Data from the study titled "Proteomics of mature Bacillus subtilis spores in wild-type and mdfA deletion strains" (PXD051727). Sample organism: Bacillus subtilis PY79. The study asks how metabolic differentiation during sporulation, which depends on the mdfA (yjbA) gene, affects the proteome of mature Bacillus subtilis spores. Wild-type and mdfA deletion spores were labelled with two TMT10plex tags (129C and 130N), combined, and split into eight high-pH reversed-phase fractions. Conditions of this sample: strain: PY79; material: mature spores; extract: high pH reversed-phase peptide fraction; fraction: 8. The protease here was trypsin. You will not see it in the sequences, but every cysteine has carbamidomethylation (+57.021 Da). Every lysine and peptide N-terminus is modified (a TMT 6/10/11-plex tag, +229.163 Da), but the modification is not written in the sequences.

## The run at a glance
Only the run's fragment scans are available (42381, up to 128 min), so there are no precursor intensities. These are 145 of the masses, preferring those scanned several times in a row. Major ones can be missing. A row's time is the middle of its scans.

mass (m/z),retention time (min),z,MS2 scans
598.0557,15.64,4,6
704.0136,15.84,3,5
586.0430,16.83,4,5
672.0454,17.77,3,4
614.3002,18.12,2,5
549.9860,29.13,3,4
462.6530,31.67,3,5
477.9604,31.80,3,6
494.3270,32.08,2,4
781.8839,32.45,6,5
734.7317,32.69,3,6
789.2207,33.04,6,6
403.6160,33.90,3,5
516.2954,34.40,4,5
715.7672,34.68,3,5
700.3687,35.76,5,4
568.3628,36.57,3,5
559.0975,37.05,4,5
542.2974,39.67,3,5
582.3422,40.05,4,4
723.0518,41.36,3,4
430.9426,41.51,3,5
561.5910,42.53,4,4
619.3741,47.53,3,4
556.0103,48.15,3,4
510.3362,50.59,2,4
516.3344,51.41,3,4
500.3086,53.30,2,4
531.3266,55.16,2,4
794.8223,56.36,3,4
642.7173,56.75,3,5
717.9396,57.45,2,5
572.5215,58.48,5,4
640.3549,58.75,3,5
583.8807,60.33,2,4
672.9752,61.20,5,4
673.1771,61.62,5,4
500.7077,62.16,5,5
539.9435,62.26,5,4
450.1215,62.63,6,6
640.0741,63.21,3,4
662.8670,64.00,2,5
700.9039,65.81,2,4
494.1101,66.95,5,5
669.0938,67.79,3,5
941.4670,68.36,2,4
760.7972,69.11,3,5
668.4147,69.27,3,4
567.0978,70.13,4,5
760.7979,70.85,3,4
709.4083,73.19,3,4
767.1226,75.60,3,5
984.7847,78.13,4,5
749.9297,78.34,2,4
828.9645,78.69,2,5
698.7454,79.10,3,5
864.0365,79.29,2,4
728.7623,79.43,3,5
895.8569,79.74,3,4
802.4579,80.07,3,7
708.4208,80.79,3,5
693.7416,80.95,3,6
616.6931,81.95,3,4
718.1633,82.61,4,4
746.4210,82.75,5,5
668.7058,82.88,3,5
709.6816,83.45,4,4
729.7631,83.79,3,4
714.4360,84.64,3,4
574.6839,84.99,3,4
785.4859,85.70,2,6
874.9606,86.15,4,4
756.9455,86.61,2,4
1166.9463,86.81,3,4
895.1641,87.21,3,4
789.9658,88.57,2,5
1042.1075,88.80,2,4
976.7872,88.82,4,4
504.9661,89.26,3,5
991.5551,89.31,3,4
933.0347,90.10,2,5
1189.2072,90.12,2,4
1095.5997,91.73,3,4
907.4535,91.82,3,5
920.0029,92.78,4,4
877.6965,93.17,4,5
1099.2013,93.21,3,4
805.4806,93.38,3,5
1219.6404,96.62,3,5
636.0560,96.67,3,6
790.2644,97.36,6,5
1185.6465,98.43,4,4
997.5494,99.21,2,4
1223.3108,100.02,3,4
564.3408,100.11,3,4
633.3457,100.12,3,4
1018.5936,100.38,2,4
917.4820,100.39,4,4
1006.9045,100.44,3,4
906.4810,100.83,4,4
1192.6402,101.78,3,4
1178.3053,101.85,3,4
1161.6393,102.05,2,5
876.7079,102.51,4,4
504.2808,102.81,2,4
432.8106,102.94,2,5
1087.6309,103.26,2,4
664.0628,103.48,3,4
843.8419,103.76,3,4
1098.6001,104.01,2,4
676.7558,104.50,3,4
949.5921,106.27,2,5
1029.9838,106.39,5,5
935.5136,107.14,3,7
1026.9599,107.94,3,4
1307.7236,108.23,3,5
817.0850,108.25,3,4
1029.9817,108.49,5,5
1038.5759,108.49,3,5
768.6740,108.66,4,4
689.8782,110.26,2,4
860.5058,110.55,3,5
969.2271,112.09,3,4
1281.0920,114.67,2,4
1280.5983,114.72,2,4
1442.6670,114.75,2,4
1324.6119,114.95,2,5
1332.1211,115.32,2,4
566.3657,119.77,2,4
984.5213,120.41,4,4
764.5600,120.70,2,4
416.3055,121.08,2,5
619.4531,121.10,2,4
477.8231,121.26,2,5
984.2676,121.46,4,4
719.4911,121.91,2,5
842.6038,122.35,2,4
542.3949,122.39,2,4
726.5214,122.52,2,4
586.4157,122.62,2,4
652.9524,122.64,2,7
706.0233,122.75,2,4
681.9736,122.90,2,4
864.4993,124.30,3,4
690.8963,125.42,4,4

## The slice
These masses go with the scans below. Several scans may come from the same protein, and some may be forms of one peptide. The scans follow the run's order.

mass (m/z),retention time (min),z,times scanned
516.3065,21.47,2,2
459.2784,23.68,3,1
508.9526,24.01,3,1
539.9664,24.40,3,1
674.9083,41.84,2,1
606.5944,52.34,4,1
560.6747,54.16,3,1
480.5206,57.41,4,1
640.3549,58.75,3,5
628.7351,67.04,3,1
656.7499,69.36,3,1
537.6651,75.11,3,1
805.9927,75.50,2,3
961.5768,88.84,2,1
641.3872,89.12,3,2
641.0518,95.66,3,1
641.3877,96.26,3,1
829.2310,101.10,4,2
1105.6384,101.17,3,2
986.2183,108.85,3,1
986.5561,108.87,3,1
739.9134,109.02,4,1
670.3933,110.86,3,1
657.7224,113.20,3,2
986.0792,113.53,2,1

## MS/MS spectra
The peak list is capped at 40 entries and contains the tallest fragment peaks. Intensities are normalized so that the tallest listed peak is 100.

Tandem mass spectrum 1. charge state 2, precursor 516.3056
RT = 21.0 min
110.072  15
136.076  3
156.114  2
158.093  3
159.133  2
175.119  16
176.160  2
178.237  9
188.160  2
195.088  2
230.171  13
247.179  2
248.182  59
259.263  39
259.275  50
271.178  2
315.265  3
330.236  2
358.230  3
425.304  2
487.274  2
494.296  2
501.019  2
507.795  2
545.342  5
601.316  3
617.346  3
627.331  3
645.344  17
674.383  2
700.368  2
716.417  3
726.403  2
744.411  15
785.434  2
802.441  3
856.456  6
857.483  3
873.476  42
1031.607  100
Candidates, best first:
- QEGTVIR [very strong]
From: Ribonuclease R (rnr, O32231)
Fragment annotation: 175.119 y(1), 545.342 y(5), 674.383 y(6), 358.230 b(1), 487.274 b(2), 645.344 b(4), 744.411 b(5), 158.093 y(1)-NH3, 271.178 y(2)-NH3, 627.331 b(4)-H2O, 726.403 b(5)-H2O, 330.236 a(1), 617.346 a(4), 716.417 a(5), 507.795 parent-NH3^2, 1031.607 parent, 230.171 whole tag

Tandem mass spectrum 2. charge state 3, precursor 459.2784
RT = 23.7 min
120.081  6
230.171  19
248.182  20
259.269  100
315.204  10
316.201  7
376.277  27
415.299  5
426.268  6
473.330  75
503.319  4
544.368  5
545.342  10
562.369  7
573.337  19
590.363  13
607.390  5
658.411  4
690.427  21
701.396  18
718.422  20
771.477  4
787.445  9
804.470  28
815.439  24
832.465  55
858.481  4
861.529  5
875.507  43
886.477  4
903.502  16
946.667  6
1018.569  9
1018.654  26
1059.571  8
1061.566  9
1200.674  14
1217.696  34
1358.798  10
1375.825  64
Candidates, best first:
- RGFQNAPK [very strong]
From: Ribonuclease R (rnr, O32231)
Fragment annotation: 376.277 y(1), 473.330 y(2), 544.368 y(3), 658.411 y(4), 590.363 b(3), 718.422 b(4), 832.465 b(5), 903.502 b(6), 426.268 b(2)-NH3, 573.337 b(3)-NH3, 701.396 b(4)-NH3, 815.439 b(5)-NH3, 886.477 b(6)-NH3, 415.299 a(2), 562.369 a(3), 690.427 a(4), 804.470 a(5), 875.507 a(6), 1375.825 parent, 120.081 Imm-F, 230.171 whole tag

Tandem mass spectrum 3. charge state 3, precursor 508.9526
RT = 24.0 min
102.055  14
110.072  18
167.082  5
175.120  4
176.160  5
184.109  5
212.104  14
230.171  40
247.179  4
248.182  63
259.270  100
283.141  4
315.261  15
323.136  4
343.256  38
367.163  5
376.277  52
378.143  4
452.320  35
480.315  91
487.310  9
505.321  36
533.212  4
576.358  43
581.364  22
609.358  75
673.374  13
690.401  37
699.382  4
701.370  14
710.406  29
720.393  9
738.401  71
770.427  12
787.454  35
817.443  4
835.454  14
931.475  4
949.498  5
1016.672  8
Candidates, best first:
- IHEEPNAEK [very strong]
From: Ribonuclease R (rnr, O32231)
Fragment annotation: 376.277 y(1), 505.321 y(2), 576.358 y(3), 690.401 y(4), 787.454 y(5), 343.256 b(1), 480.315 b(2), 609.358 b(3), 738.401 b(4), 835.454 b(5), 949.498 b(6), 487.310 y(2)-H2O, 673.374 y(4)-NH3, 770.427 y(5)-NH3, 720.393 b(4)-H2O, 817.443 b(5)-H2O, 315.261 a(1), 452.320 a(2), 581.364 a(3), 710.406 a(4), 184.109 int(PN-CO), 212.104 int(PN), 283.141 int(PNA), 102.055 Imm-E, 110.072 Imm-H, 230.171 whole tag

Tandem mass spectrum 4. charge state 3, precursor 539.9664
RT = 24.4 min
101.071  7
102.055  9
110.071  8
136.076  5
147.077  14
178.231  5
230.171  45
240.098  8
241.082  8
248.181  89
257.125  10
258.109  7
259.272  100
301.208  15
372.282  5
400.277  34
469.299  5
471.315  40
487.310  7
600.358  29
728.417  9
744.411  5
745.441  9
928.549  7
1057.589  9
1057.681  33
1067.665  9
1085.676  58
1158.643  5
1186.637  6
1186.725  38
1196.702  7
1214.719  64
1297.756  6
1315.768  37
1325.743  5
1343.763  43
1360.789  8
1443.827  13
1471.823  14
Candidates, best first:
- AVAEQKEEQGA [very strong]
From: Large ribosomal subunit protein uL10 (rplJ, P42923)
Fragment annotation: 147.077 y(2), 301.208 b(1), 400.277 b(2), 471.315 b(3), 600.358 b(4), 728.417 b(5), 1085.676 b(6), 1214.719 b(7), 1343.763 b(8), 1471.823 b(9), 257.125 y(3)-H2O, 258.109 y(3)-NH3, 1067.665 b(6)-H2O, 1196.702 b(7)-H2O, 1325.743 b(8)-H2O, 372.282 a(2), 1057.681 a(6), 1186.725 a(7), 1315.768 a(8), 1443.827 a(9), 469.299 int(KE-H2O), 487.310 int(KE), 744.411 int(EQKE), 101.071 Imm-Q, 102.055 Imm-E, 230.171 whole tag

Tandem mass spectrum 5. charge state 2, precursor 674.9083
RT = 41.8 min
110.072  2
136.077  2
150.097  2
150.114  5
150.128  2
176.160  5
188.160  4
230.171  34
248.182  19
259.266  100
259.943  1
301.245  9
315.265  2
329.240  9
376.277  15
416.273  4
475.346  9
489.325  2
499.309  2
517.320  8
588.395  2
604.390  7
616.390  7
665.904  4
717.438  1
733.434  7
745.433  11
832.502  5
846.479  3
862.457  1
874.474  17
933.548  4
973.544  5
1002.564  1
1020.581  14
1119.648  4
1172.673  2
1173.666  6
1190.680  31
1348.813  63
Candidates, best first:
- VSTVEEVK [very strong]
From: Large ribosomal subunit protein uL10 (rplJ, P42923)
Fragment annotation: 376.277 y(1), 475.346 y(2), 604.390 y(3), 733.434 y(4), 832.502 y(5), 933.548 y(6), 1020.581 y(7), 329.240 b(1), 416.273 b(2), 517.320 b(3), 616.390 b(4), 745.433 b(5), 874.474 b(6), 973.544 b(7), 1002.564 y(7)-H2O, 499.309 b(3)-H2O, 301.245 a(1), 489.325 a(3), 588.395 a(4), 717.438 a(5), 846.479 a(6), 665.904 parent-H2O^2, 1348.813 parent, 230.171 whole tag

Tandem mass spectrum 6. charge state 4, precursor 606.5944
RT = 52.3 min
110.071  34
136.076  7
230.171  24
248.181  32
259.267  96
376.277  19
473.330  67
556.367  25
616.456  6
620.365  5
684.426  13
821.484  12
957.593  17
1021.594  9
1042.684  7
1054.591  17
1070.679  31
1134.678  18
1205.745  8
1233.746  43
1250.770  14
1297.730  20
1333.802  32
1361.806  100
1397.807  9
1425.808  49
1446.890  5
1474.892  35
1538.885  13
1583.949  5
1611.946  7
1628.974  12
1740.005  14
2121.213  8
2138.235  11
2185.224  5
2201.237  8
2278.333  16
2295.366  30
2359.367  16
Candidates, best first:
- M(+15.99)KWTIYQLHQM(+15.99)PK [very strong]
From: Uncharacterized protein YlbN (ylbN, O34445)
Fragment annotation: 376.277 y(1), 473.330 y(2), 620.365 y(3), 1021.594 b(4), 1134.678 b(5), 1425.808 b(7), 1538.885 b(8), 556.367 y(3)-CH4SO, 684.426 y(4)-CH4SO, 821.484 y(5)-CH4SO, 957.593 b(4)-CH4SO, 1070.679 b(5)-CH4SO, 1233.746 b(6)-CH4SO, 1361.806 b(7)-CH4SO, 1474.892 b(8)-CH4SO, 1611.946 b(9)-CH4SO, 1740.005 b(10)-CH4SO, 1397.807 a(7), 110.071 Imm-H, 136.076 Imm-Y, 230.171 whole tag

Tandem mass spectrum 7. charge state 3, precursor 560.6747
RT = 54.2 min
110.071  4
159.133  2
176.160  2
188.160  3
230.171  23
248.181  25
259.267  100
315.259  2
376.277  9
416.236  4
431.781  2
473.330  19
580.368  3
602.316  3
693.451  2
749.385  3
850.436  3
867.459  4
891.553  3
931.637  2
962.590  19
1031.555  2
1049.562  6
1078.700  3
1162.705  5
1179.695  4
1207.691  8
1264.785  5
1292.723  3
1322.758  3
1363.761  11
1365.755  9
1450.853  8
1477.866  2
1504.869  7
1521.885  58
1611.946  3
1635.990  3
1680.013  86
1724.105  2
Candidates, best first:
- GEWFTKPK [strong]
From: Ribonuclease R (rnr, O32231)
Fragment annotation: 376.277 y(1), 473.330 y(2), 931.637 y(4), 1078.700 y(5), 1264.785 y(6), 416.236 b(2), 602.316 b(3), 749.385 b(4), 850.436 b(5), 1207.691 b(6), 1179.695 a(6), 1680.013 parent, 230.171 whole tag

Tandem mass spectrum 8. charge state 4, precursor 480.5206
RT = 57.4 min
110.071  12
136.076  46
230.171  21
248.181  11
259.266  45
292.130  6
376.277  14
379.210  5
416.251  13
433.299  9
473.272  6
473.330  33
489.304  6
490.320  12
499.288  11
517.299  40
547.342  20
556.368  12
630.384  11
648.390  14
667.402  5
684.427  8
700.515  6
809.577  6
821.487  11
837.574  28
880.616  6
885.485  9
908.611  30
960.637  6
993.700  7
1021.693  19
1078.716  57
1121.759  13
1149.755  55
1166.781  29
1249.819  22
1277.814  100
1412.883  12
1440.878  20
Against scan 6, this peptide measures about 504.30 Da lighter. The peaks in common include scan 6's y(1) and y(2). Moved by the same mass: that scan's b(4) to 517.299 (b(2) here), b(5) to 630.384 (b(3) here).
Candidates, best first:
- WTIYQLHQM(+15.99)PK [very strong]
From: Uncharacterized protein YlbN (ylbN, O34445)
Fragment annotation: 376.277 y(1), 473.330 y(2), 885.485 y(5), 416.251 b(1), 517.299 b(2), 630.384 b(3), 556.368 y(3)-CH4SO, 684.427 y(4)-CH4SO, 821.487 y(5)-CH4SO, 499.288 b(2)-H2O, 489.304 a(2), 379.210 int(QLH), 110.071 Imm-H, 136.076 Imm-Y, 230.171 whole tag
Probably mixed in: KIHALGAQYVVITGGGK/5 at m/z 480.70, with 433.299 y(2), 490.320 y(3), 547.342 y(4), 648.390 y(5), 700.515 b(2), 837.574 b(3), 908.611 b(4), 1021.693 b(5), 1078.716 b(6), 1149.755 b(7), 1277.814 b(8), 1440.878 b(9)

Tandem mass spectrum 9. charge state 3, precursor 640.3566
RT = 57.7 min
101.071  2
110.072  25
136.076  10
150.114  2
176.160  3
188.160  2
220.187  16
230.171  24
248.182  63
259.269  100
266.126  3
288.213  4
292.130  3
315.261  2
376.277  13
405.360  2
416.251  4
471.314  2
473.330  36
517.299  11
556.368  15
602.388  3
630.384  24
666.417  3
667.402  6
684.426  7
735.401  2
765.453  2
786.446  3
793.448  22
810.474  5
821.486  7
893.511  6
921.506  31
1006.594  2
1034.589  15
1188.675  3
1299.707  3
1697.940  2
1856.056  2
Same neutral mass as scan 8, at another charge and at about the same time. Recurring here: that scan's b(1), b(2), b(3), y(1) and y(2).
Candidates, best first:
- WTIYQLHQM(+15.99)PK [very strong]
From: Uncharacterized protein YlbN (ylbN, O34445)
Fragment annotation: 376.277 y(1), 473.330 y(2), 416.251 b(1), 517.299 b(2), 630.384 b(3), 793.448 b(4), 921.506 b(5), 1034.589 b(6), 1299.707 b(8), 556.368 y(3)-CH4SO, 684.426 y(4)-CH4SO, 821.486 y(5)-CH4SO, 602.388 a(3), 765.453 a(4), 893.511 a(5), 1006.594 a(6), 101.071 Imm-Q, 110.072 Imm-H, 136.076 Imm-Y, 230.171 whole tag

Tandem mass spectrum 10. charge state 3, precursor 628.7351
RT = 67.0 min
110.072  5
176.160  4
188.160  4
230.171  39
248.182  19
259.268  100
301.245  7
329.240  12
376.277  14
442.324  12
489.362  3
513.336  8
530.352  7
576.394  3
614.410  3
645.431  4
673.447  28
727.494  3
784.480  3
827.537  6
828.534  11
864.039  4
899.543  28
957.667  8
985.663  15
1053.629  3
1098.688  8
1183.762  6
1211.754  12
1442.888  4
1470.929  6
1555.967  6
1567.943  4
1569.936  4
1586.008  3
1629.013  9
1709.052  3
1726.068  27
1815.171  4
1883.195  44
Candidates, best first:
- VLWKPEPSLK [very strong]
From: L-arabinose isomerase (araA, P94523)
Fragment annotation: 376.277 y(1), 489.362 y(2), 576.394 y(3), 673.447 y(4), 899.543 y(6), 1442.888 y(8), 1555.967 y(9), 329.240 b(1), 442.324 b(2), 985.663 b(4), 1211.754 b(6), 784.480 y(5)-H2O, 301.245 a(1), 957.667 a(4), 1183.762 a(6), 230.171 whole tag

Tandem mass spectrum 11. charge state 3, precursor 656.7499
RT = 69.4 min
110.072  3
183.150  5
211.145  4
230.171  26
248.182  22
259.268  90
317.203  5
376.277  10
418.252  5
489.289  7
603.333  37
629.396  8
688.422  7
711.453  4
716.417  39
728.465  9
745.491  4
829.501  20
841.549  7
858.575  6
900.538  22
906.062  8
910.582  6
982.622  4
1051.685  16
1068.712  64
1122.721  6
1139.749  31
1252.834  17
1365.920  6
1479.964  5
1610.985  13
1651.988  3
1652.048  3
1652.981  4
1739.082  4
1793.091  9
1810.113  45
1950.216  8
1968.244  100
Candidates, best first:
- STANLLAPIIVNRK [very strong]
From: Flagellar assembly factor FliW (fliW, P96503)
Fragment annotation: 376.277 y(1), 745.491 y(4), 858.575 y(5), 1068.712 y(7), 1139.749 y(8), 1252.834 y(9), 1365.920 y(10), 1479.964 y(11), 1652.048 y(13), 317.203 b(1), 418.252 b(2), 489.289 b(3), 603.333 b(4), 716.417 b(5), 829.501 b(6), 900.538 b(7), 629.396 y(3)-NH3, 728.465 y(4)-NH3, 841.549 y(5)-NH3, 1051.685 y(7)-NH3, 1122.721 y(8)-NH3, 688.422 a(5), 1968.244 parent, 183.150 int(PI-CO), 211.145 int(PI), 230.171 whole tag

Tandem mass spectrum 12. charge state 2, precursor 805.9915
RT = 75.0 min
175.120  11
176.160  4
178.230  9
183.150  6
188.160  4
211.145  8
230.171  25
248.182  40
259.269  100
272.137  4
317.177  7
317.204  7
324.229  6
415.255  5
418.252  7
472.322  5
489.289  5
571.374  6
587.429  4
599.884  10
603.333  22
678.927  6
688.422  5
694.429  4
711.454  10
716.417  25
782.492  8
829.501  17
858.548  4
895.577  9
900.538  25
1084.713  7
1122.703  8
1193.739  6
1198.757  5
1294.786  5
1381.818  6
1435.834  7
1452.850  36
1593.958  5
Compared with scan 11, the neutral mass is about 357.26 Da lighter. The peaks in common include that scan's b(1), b(2), b(3), b(4), b(5), b(6) and b(7). Shifted by that mass: that scan's y(7) to 711.454 (y(6) here), y(8) to 782.492 (y(7) here), y(9) to 895.577 (y(8) here), y(11) to 1122.703 (y(10) here), y(13) to 1294.786 (y(12) here).
Candidates, best first:
- STANLLAPIIVNR [very strong]
From: Flagellar assembly factor FliW (fliW, P96503)
Fragment annotation: 175.120 y(1), 711.454 y(6), 782.492 y(7), 895.577 y(8), 1122.703 y(10), 1193.739 y(11), 1294.786 y(12), 317.204 b(1), 418.252 b(2), 489.289 b(3), 603.333 b(4), 716.417 b(5), 829.501 b(6), 900.538 b(7), 272.137 y(2)-NH3, 694.429 y(6)-NH3, 688.422 a(5), 324.229 int(PII), 230.171 whole tag

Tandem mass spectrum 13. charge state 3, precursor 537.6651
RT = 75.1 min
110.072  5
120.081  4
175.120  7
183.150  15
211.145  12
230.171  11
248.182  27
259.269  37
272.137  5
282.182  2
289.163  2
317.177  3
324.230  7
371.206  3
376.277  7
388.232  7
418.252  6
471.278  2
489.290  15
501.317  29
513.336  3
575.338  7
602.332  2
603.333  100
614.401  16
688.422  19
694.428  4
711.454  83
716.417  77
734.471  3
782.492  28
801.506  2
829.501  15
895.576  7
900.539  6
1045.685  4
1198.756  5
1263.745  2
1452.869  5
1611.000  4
The same neutral mass as scan 12, at another charge and at about the same time. Recurring here: that scan's b(4), b(5), b(6), b(7), y(1), y(6), y(7) and y(8).
Candidates, best first:
- STANLLAPIIVNR [very strong]
From: Flagellar assembly factor FliW (fliW, P96503)
Fragment annotation: 175.120 y(1), 289.163 y(2), 388.232 y(3), 501.317 y(4), 614.401 y(5), 711.454 y(6), 782.492 y(7), 895.576 y(8), 418.252 b(2), 489.290 b(3), 603.333 b(4), 716.417 b(5), 829.501 b(6), 900.539 b(7), 272.137 y(2)-NH3, 371.206 y(3)-NH3, 694.428 y(6)-NH3, 471.278 b(3)-H2O, 575.338 a(4), 688.422 a(5), 801.506 a(6), 183.150 int(PI-CO), 211.145 int(PI), 282.182 int(LAP), 324.230 int(PII), 230.171 whole tag

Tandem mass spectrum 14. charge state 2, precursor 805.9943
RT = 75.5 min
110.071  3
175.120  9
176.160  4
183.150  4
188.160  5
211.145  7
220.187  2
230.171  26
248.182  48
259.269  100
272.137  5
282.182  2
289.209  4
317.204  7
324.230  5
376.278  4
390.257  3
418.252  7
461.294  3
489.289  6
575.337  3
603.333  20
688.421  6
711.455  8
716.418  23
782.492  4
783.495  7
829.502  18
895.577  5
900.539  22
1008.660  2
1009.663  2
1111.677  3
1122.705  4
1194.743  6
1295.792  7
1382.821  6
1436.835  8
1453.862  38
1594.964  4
The same neutral mass as scan 13, at another charge and at about the same time. Shared peaks include that scan's b(4), b(5), b(6), b(7), y(1), y(6), y(7) and y(8).
Candidates, best first:
- STANLLAPIIVNR [very strong]
From: Flagellar assembly factor FliW (fliW, P96503)
Fragment annotation: 175.120 y(1), 711.455 y(6), 782.492 y(7), 895.577 y(8), 1008.660 y(9), 1122.705 y(10), 317.204 b(1), 418.252 b(2), 489.289 b(3), 603.333 b(4), 716.418 b(5), 829.502 b(6), 900.539 b(7), 272.137 y(2)-NH3, 289.209 a(1), 390.257 a(2), 461.294 a(3), 575.337 a(4), 688.421 a(5), 282.182 int(LAP), 324.230 int(PII), 230.171 whole tag, 1009.663 y(9) 13C

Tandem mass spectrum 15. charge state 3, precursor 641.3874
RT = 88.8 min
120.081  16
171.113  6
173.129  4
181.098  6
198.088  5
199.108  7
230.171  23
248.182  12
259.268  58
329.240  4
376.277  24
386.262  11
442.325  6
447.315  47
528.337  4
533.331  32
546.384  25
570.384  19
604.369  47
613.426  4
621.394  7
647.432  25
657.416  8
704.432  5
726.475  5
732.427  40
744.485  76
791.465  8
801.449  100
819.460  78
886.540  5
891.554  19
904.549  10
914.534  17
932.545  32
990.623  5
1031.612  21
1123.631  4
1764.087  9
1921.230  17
Candidates, best first:
- GVFAQSIVFPTVAK [very strong]
From: 8-amino-7-oxononanoate synthase 1 (kbl, O31777)
Fragment annotation: 376.277 y(1), 447.315 y(2), 546.384 y(3), 647.432 y(4), 744.485 y(5), 891.554 y(6), 990.623 y(7), 386.262 b(2), 533.331 b(3), 604.369 b(4), 732.427 b(5), 819.460 b(6), 932.545 b(7), 1031.612 b(8), 726.475 y(5)-H2O, 801.449 b(6)-H2O, 914.534 b(7)-H2O, 704.432 a(5), 791.465 a(6), 904.549 a(7), 171.113 int(VA), 181.098 int(PT-H2O), 199.108 int(PT), 120.081 Imm-F, 230.171 whole tag

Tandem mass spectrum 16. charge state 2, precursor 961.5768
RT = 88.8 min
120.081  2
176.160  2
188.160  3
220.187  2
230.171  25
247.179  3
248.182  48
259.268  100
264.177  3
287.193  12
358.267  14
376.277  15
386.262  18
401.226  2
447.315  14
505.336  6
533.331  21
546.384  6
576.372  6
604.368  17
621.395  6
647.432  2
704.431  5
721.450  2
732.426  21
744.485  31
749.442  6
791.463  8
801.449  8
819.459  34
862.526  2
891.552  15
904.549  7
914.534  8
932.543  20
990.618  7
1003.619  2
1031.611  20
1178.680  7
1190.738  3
The same neutral mass as scan 15, at another charge and at about the same time. Shared peaks include scan 15's b(8), y(1), y(2), y(3), y(4), y(5), y(6) and y(7).
Candidates, best first:
- GVFAQSIVFPTVAK [very strong]
From: 8-amino-7-oxononanoate synthase 1 (kbl, O31777)
Fragment annotation: 376.277 y(1), 447.315 y(2), 546.384 y(3), 647.432 y(4), 744.485 y(5), 891.552 y(6), 990.618 y(7), 1190.738 y(9), 287.193 b(1), 386.262 b(2), 533.331 b(3), 604.368 b(4), 732.426 b(5), 819.459 b(6), 932.543 b(7), 1031.611 b(8), 1178.680 b(9), 801.449 b(6)-H2O, 914.534 b(7)-H2O, 358.267 a(2), 505.336 a(3), 576.372 a(4), 704.431 a(5), 791.463 a(6), 904.549 a(7), 1003.619 a(8), 120.081 Imm-F, 230.171 whole tag

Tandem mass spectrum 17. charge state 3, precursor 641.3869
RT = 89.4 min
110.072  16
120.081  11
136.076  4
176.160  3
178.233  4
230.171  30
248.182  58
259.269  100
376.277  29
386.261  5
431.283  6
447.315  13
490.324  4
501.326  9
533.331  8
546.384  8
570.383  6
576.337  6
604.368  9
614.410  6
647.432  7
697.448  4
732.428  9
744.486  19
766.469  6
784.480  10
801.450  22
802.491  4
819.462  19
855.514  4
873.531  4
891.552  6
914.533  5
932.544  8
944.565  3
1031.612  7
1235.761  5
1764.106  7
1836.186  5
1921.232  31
The same neutral mass as scan 16, in a different charge state. The peaks in common include that scan's b(7), b(8), y(1), y(2), y(3), y(4), y(5) and y(6).
Candidates, best first:
- GVFAQSIVFPTVAK [very strong]
From: 8-amino-7-oxononanoate synthase 1 (kbl, O31777)
Fragment annotation: 376.277 y(1), 447.315 y(2), 546.384 y(3), 647.432 y(4), 744.486 y(5), 891.552 y(6), 386.261 b(2), 533.331 b(3), 604.368 b(4), 732.428 b(5), 819.462 b(6), 932.544 b(7), 1031.612 b(8), 801.450 b(6)-H2O, 914.533 b(7)-H2O, 120.081 Imm-F, 230.171 whole tag

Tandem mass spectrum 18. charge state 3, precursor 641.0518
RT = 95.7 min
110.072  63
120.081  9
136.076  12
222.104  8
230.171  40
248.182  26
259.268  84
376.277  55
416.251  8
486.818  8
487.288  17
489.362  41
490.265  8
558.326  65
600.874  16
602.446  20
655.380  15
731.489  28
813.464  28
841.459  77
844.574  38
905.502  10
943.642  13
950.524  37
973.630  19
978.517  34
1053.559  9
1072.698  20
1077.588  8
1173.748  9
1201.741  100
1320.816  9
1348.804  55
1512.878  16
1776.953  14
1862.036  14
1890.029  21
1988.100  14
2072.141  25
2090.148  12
Candidates, best first:
- WAAPWHVIEIIK [very strong]
From: 5-amino-6-(5-phospho-D-ribitylamino)uracil phosphatase YitU (yitU, P70947)
Fragment annotation: 376.277 y(1), 489.362 y(2), 602.446 y(3), 731.489 y(4), 844.574 y(5), 943.642 y(6), 416.251 b(1), 487.288 b(2), 558.326 b(3), 655.380 b(4), 841.459 b(5), 978.517 b(6), 1077.588 b(7), 813.464 a(5), 950.524 a(6), 110.072 Imm-H, 230.171 whole tag

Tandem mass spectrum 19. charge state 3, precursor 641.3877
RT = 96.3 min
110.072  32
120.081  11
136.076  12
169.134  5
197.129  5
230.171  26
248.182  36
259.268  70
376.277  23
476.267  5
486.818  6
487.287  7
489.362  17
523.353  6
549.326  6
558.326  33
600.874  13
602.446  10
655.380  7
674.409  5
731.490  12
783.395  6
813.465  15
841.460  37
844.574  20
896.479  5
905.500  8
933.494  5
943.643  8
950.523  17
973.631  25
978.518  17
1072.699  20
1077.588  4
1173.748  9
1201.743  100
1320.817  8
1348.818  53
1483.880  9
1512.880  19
Candidates, best first:
- WAAPWHVIEIIK with an M+1 precursor [very strong]
From: 5-amino-6-(5-phospho-D-ribitylamino)uracil phosphatase YitU (yitU, P70947)
Fragment annotation: 376.277 y(1), 489.362 y(2), 602.446 y(3), 731.490 y(4), 844.574 y(5), 943.643 y(6), 487.287 b(2), 558.326 b(3), 655.380 b(4), 841.460 b(5), 978.518 b(6), 1077.588 b(7), 813.465 a(5), 950.523 a(6), 110.072 Imm-H, 230.171 whole tag

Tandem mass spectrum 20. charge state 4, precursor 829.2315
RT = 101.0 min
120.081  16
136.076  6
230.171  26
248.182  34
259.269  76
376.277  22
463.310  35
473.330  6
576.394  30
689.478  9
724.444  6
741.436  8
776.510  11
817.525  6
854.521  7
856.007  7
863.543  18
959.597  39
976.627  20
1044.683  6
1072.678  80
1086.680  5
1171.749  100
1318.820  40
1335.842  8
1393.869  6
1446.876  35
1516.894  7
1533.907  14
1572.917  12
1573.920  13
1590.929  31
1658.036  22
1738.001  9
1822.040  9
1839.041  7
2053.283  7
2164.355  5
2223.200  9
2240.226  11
Candidates, best first:
- KTEAALVFQSGFTTNQGVLSSILSK [very strong]
From: 8-amino-7-oxononanoate synthase 1 (kbl, O31777)
Fragment annotation: 376.277 y(1), 463.310 y(2), 576.394 y(3), 689.478 y(4), 776.510 y(5), 863.543 y(6), 976.627 y(7), 817.525 b(3), 959.597 b(5), 1072.678 b(6), 1171.749 b(7), 1318.820 b(8), 1446.876 b(9), 1533.907 b(10), 1590.929 b(11), 1738.001 b(12), 1839.041 b(13), 1516.894 b(10)-NH3, 1572.917 b(11)-H2O, 1044.683 a(6), 120.081 Imm-F, 230.171 whole tag, 1573.920 b(11)-H2O 13C

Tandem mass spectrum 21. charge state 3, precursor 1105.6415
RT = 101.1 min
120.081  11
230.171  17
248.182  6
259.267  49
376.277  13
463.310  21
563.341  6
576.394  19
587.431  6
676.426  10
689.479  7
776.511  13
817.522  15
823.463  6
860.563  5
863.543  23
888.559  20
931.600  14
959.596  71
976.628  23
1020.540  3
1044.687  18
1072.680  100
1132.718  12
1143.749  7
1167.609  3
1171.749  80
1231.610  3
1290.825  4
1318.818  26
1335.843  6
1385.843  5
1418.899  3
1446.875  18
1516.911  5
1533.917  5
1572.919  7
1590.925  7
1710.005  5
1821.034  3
Candidates, best first:
- KTEAALVFQSGFTTNQGVLSSILSK with an M+1 precursor [strong]
From: 8-amino-7-oxononanoate synthase 1 (kbl, O31777)
Fragment annotation: 376.277 y(1), 463.310 y(2), 576.394 y(3), 689.479 y(4), 776.511 y(5), 863.543 y(6), 976.628 y(7), 1132.718 y(9), 587.431 b(1), 817.522 b(3), 888.559 b(4), 959.596 b(5), 1072.680 b(6), 1171.749 b(7), 1318.818 b(8), 1446.875 b(9), 1533.917 b(10), 1590.925 b(11), 1572.919 b(11)-H2O, 1821.034 b(13)-H2O, 860.563 a(4), 931.600 a(5), 1044.687 a(6), 1143.749 a(7), 1290.825 a(8), 120.081 Imm-F, 230.171 whole tag

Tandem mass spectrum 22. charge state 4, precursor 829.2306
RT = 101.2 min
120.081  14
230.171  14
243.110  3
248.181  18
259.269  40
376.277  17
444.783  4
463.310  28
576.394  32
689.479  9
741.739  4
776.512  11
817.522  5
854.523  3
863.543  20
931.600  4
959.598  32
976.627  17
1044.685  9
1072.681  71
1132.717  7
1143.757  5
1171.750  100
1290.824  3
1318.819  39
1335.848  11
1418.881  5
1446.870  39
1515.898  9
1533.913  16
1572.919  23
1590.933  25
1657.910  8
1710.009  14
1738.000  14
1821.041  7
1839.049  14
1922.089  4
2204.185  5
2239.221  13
Same precursor as scan 20 and at about the same time. Shared peaks include that scan's b(13), y(1), y(2), y(3), y(4), y(5), y(6) and y(7).
Candidates, best first:
- KTEAALVFQSGFTTNQGVLSSILSK [very strong]
From: 8-amino-7-oxononanoate synthase 1 (kbl, O31777)
Fragment annotation: 376.277 y(1), 463.310 y(2), 576.394 y(3), 689.479 y(4), 776.512 y(5), 863.543 y(6), 976.627 y(7), 1132.717 y(9), 817.522 b(3), 444.783 b(4)^2, 959.598 b(5), 1072.681 b(6), 1171.750 b(7), 1318.819 b(8), 1446.870 b(9), 1533.913 b(10), 1590.933 b(11), 1738.000 b(12), 1839.049 b(13), 2239.221 b(17), 1515.898 b(10)-H2O, 1572.919 b(11)-H2O, 1821.041 b(13)-H2O, 1922.089 b(14)-H2O, 931.600 a(5), 1044.685 a(6), 1143.757 a(7), 1290.824 a(8), 1418.881 a(9), 1710.009 a(12), 243.110 int(NQ), 120.081 Imm-F, 230.171 whole tag

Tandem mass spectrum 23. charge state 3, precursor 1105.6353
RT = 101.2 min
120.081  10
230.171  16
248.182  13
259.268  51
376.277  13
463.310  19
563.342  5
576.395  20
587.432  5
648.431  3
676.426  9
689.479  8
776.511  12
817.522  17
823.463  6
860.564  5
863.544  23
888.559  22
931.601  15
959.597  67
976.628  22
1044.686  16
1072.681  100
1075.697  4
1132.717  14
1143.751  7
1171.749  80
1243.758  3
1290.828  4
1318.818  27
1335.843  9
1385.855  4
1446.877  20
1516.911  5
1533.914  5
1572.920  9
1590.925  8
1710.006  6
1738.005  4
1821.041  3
Candidates, best first:
- KTEAALVFQSGFTTNQGVLSSILSK with an M+1 precursor [moderate]
- KTEAALVFQSGFTTN(+0.98)QGVLSSILSK [very weak]
- KTEAALVFQSGFTTNQ(+0.98)GVLSSILSK [very weak]
Either deamidation, or the instrument picked a heavier isotope.
From: 8-amino-7-oxononanoate synthase 1 (kbl, O31777)
Fragment annotation (best match): 376.277 y(1), 463.310 y(2), 576.395 y(3), 689.479 y(4), 776.511 y(5), 863.544 y(6), 976.628 y(7), 1075.697 y(8), 1132.717 y(9), 587.432 b(1), 817.522 b(3), 888.559 b(4), 959.597 b(5), 1072.681 b(6), 1171.749 b(7), 1318.818 b(8), 1446.877 b(9), 1533.914 b(10), 1590.925 b(11), 1738.005 b(12), 1243.758 y(10)-NH3, 1572.920 b(11)-H2O, 1821.041 b(13)-H2O, 860.564 a(4), 931.601 a(5), 1044.686 a(6), 1143.751 a(7), 1290.828 a(8), 1710.006 a(12), 120.081 Imm-F, 230.171 whole tag

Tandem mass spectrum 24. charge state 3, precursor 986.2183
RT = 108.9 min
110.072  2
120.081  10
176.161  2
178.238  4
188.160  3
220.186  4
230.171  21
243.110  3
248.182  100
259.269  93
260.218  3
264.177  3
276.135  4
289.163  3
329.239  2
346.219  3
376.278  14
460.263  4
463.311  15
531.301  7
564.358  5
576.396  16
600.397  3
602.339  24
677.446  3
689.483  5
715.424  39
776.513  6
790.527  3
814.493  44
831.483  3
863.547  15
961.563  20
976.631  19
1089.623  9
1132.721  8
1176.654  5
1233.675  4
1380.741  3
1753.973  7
Compared with scan 22, this peptide measures about 357.26 Da lighter. The peaks in common include scan 22's y(1), y(2), y(3), y(4), y(5), y(6), y(7) and y(9). Shifted by that mass: scan 22's b(3) to 460.263 (b(2) here), b(5) to 602.339 (b(4) here), b(6) to 715.424 (b(5) here), b(7) to 814.493 (b(6) here), b(8) to 961.563 (b(7) here).
Candidates, best first:
- TEAALVFQSGFTTNQGVLSSILSK [very strong]
From: 8-amino-7-oxononanoate synthase 1 (kbl, O31777)
Fragment annotation: 376.278 y(1), 463.311 y(2), 576.396 y(3), 689.483 y(4), 776.513 y(5), 863.547 y(6), 976.631 y(7), 1132.721 y(9), 460.263 b(2), 531.301 b(3), 602.339 b(4), 715.424 b(5), 814.493 b(6), 961.563 b(7), 1089.623 b(8), 1176.654 b(9), 1233.675 b(10), 1380.741 b(11), 243.110 int(NQ), 276.135 int(FQ), 120.081 Imm-F, 230.171 whole tag

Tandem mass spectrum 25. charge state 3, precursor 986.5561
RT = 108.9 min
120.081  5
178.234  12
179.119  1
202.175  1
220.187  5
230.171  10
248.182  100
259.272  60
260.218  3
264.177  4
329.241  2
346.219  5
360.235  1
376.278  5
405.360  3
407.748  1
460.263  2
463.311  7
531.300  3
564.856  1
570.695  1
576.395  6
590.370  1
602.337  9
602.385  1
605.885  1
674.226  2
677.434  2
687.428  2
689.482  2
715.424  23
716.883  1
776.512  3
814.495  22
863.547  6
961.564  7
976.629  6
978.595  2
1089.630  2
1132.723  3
Candidates, best first:
- TEAALVFQSGFTTNQGVLSSILSK with an M+1 precursor [strong]
From: 8-amino-7-oxononanoate synthase 1 (kbl, O31777)
Fragment annotation: 376.278 y(1), 463.311 y(2), 576.395 y(3), 689.482 y(4), 776.512 y(5), 863.547 y(6), 976.629 y(7), 1132.723 y(9), 460.263 b(2), 531.300 b(3), 602.337 b(4), 715.424 b(5), 814.495 b(6), 961.564 b(7), 1089.630 b(8), 687.428 a(5), 120.081 Imm-F, 230.171 whole tag

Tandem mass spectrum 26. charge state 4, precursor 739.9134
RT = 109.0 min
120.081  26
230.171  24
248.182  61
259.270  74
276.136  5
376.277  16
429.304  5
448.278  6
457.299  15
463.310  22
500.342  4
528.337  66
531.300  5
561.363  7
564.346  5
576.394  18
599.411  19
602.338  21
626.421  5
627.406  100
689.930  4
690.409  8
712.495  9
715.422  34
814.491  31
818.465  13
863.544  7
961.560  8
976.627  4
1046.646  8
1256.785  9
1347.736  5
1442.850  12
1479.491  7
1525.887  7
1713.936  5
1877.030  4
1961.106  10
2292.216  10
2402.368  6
The same neutral mass as scan 24, in a different charge state and at about the same time. The peaks in common include scan 24's b(5), b(6), b(7), y(1), y(2), y(3), y(6) and y(7).
Candidates, best first:
- TEAALVFQSGFTTNQGVLSSILSK [strong]
From: 8-amino-7-oxononanoate synthase 1 (kbl, O31777)
Fragment annotation: 376.277 y(1), 463.310 y(2), 576.394 y(3), 863.544 y(6), 976.627 y(7), 531.300 b(3), 602.338 b(4), 715.422 b(5), 814.491 b(6), 961.560 b(7), 120.081 Imm-F, 230.171 whole tag

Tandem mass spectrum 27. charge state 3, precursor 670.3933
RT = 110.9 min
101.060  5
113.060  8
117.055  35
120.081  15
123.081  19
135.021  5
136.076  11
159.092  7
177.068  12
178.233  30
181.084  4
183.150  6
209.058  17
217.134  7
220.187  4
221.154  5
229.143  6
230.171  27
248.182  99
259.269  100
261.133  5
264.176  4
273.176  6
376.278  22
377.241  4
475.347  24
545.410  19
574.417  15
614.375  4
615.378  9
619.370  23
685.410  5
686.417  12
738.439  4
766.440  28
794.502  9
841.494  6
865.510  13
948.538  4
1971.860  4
Candidates, best first:
- FLEFVTTFGYVVK with an M+1 precursor [very strong]
From: Ribonuclease R (rnr, O32231)
Fragment annotation: 376.278 y(1), 475.347 y(2), 574.417 y(3), 794.502 y(5), 377.241 b(1), 619.370 b(3), 766.440 b(4), 865.510 b(5), 948.538 b(6)-H2O, 738.439 a(4), 120.081 Imm-F, 136.076 Imm-Y, 230.171 whole tag

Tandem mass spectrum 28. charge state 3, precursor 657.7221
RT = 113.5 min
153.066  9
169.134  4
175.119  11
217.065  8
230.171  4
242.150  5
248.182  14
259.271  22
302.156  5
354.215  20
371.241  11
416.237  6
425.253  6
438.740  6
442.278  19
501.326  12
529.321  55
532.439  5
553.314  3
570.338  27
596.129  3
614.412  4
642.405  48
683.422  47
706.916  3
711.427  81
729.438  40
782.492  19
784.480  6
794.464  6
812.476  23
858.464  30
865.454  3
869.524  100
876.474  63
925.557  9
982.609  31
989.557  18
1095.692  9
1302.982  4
Candidates, best first:
- EGLLSM(+15.99)LLSVLQAPVR [very strong]
From: Large ribosomal subunit protein uL10 (rplJ, P42923)
Fragment annotation: 175.119 y(1), 371.241 y(3), 442.278 y(4), 570.338 y(5), 683.422 y(6), 782.492 y(7), 869.524 y(8), 982.609 y(9), 1095.692 y(10), 416.237 b(2), 529.321 b(3), 642.405 b(4), 729.438 b(5), 876.474 b(6), 989.557 b(7), 354.215 y(3)-NH3, 425.253 y(4)-NH3, 553.314 y(5)-NH3, 711.427 b(5)-H2O, 812.476 b(6)-CH4SO, 858.464 b(6)-H2O, 925.557 b(7)-CH4SO, 501.326 a(3), 614.412 a(4), 242.150 int(LQ), 230.171 whole tag

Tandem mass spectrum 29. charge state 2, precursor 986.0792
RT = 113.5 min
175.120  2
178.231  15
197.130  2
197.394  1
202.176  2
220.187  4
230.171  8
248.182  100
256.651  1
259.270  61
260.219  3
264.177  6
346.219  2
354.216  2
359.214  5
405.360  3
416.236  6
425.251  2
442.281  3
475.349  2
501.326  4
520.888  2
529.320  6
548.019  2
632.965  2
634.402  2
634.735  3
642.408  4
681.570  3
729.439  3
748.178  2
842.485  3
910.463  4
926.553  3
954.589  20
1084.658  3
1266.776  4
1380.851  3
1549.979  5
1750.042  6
Same neutral mass as scan 28, in a different charge state and at about the same time. Shared peaks include that scan's b(2), b(3), b(4), b(5), y(1) and y(4).
Candidates, best first:
- EGLLSM(+15.99)LLSVLQAPVR [strong]
From: Large ribosomal subunit protein uL10 (rplJ, P42923)
Fragment annotation: 175.120 y(1), 442.281 y(4), 359.214 b(1), 416.236 b(2), 529.320 b(3), 642.408 b(4), 729.439 b(5), 354.216 y(3)-NH3, 425.251 y(4)-NH3, 501.326 a(3), 230.171 whole tag

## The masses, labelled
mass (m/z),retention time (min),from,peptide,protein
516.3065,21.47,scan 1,QEGTVIR,rnr
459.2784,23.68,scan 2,RGFQNAPK,rnr
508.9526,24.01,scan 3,IHEEPNAEK,rnr
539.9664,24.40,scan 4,AVAEQKEEQGA,rplJ
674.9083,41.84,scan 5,VSTVEEVK,rplJ
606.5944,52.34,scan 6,M(+15.99)KWTIYQLHQM(+15.99)PK,ylbN
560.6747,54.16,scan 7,GEWFTKPK,rnr
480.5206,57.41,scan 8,WTIYQLHQM(+15.99)PK,ylbN
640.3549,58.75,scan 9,WTIYQLHQM(+15.99)PK,ylbN
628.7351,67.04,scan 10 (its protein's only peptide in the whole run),VLWKPEPSLK,araA (rests on one peptide)
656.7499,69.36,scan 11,STANLLAPIIVNRK,fliW
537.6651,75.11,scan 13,STANLLAPIIVNR,fliW
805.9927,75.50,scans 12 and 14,STANLLAPIIVNR,fliW
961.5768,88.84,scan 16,GVFAQSIVFPTVAK,kbl
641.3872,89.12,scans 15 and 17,GVFAQSIVFPTVAK,kbl
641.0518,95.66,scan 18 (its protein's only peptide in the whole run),WAAPWHVIEIIK,yitU (rests on one peptide)
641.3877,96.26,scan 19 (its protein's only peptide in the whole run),WAAPWHVIEIIK with an M+1 precursor,yitU (rests on one peptide)
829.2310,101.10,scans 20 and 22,KTEAALVFQSGFTTNQGVLSSILSK,kbl
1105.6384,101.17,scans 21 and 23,KTEAALVFQSGFTTNQGVLSSILSK with an M+1 precursor,kbl
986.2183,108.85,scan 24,TEAALVFQSGFTTNQGVLSSILSK,kbl
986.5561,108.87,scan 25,TEAALVFQSGFTTNQGVLSSILSK with an M+1 precursor,kbl
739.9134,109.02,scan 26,TEAALVFQSGFTTNQGVLSSILSK,kbl
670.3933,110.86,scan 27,FLEFVTTFGYVVK with an M+1 precursor,rnr
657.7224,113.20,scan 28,EGLLSM(+15.99)LLSVLQAPVR,rplJ
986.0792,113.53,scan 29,EGLLSM(+15.99)LLSVLQAPVR,rplJ

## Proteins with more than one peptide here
- Scans 1, 2, 3, 7 and 27: 5 peptides of Ribonuclease R (rnr, O32231). These scans cover residues 125-131, 474-482, 486-498, 752-759 and 765-772 of its 779 residues.
- Scans 4, 5, 28 and 29: 3 peptides of Large ribosomal subunit protein uL10 (rplJ, P42923). These scans cover residues 117-124, 133-148 and 156-166 of its 166 residues.
- Scans 6, 8 and 9: 2 peptides of Uncharacterized protein YlbN (ylbN, O34445). These scans cover residues 1-13 of its 172 residues.
- Scans 11, 12, 13 and 14: 2 peptides of Flagellar assembly factor FliW (fliW, P96503). These scans cover residues 105-118 of its 143 residues.
- Scans 15, 16, 17, 20, 21, 22, 23, 24, 25 and 26: 3 peptides of 8-amino-7-oxononanoate synthase 1 (kbl, O31777). These scans cover residues 99-123 and 344-357 of its 392 residues.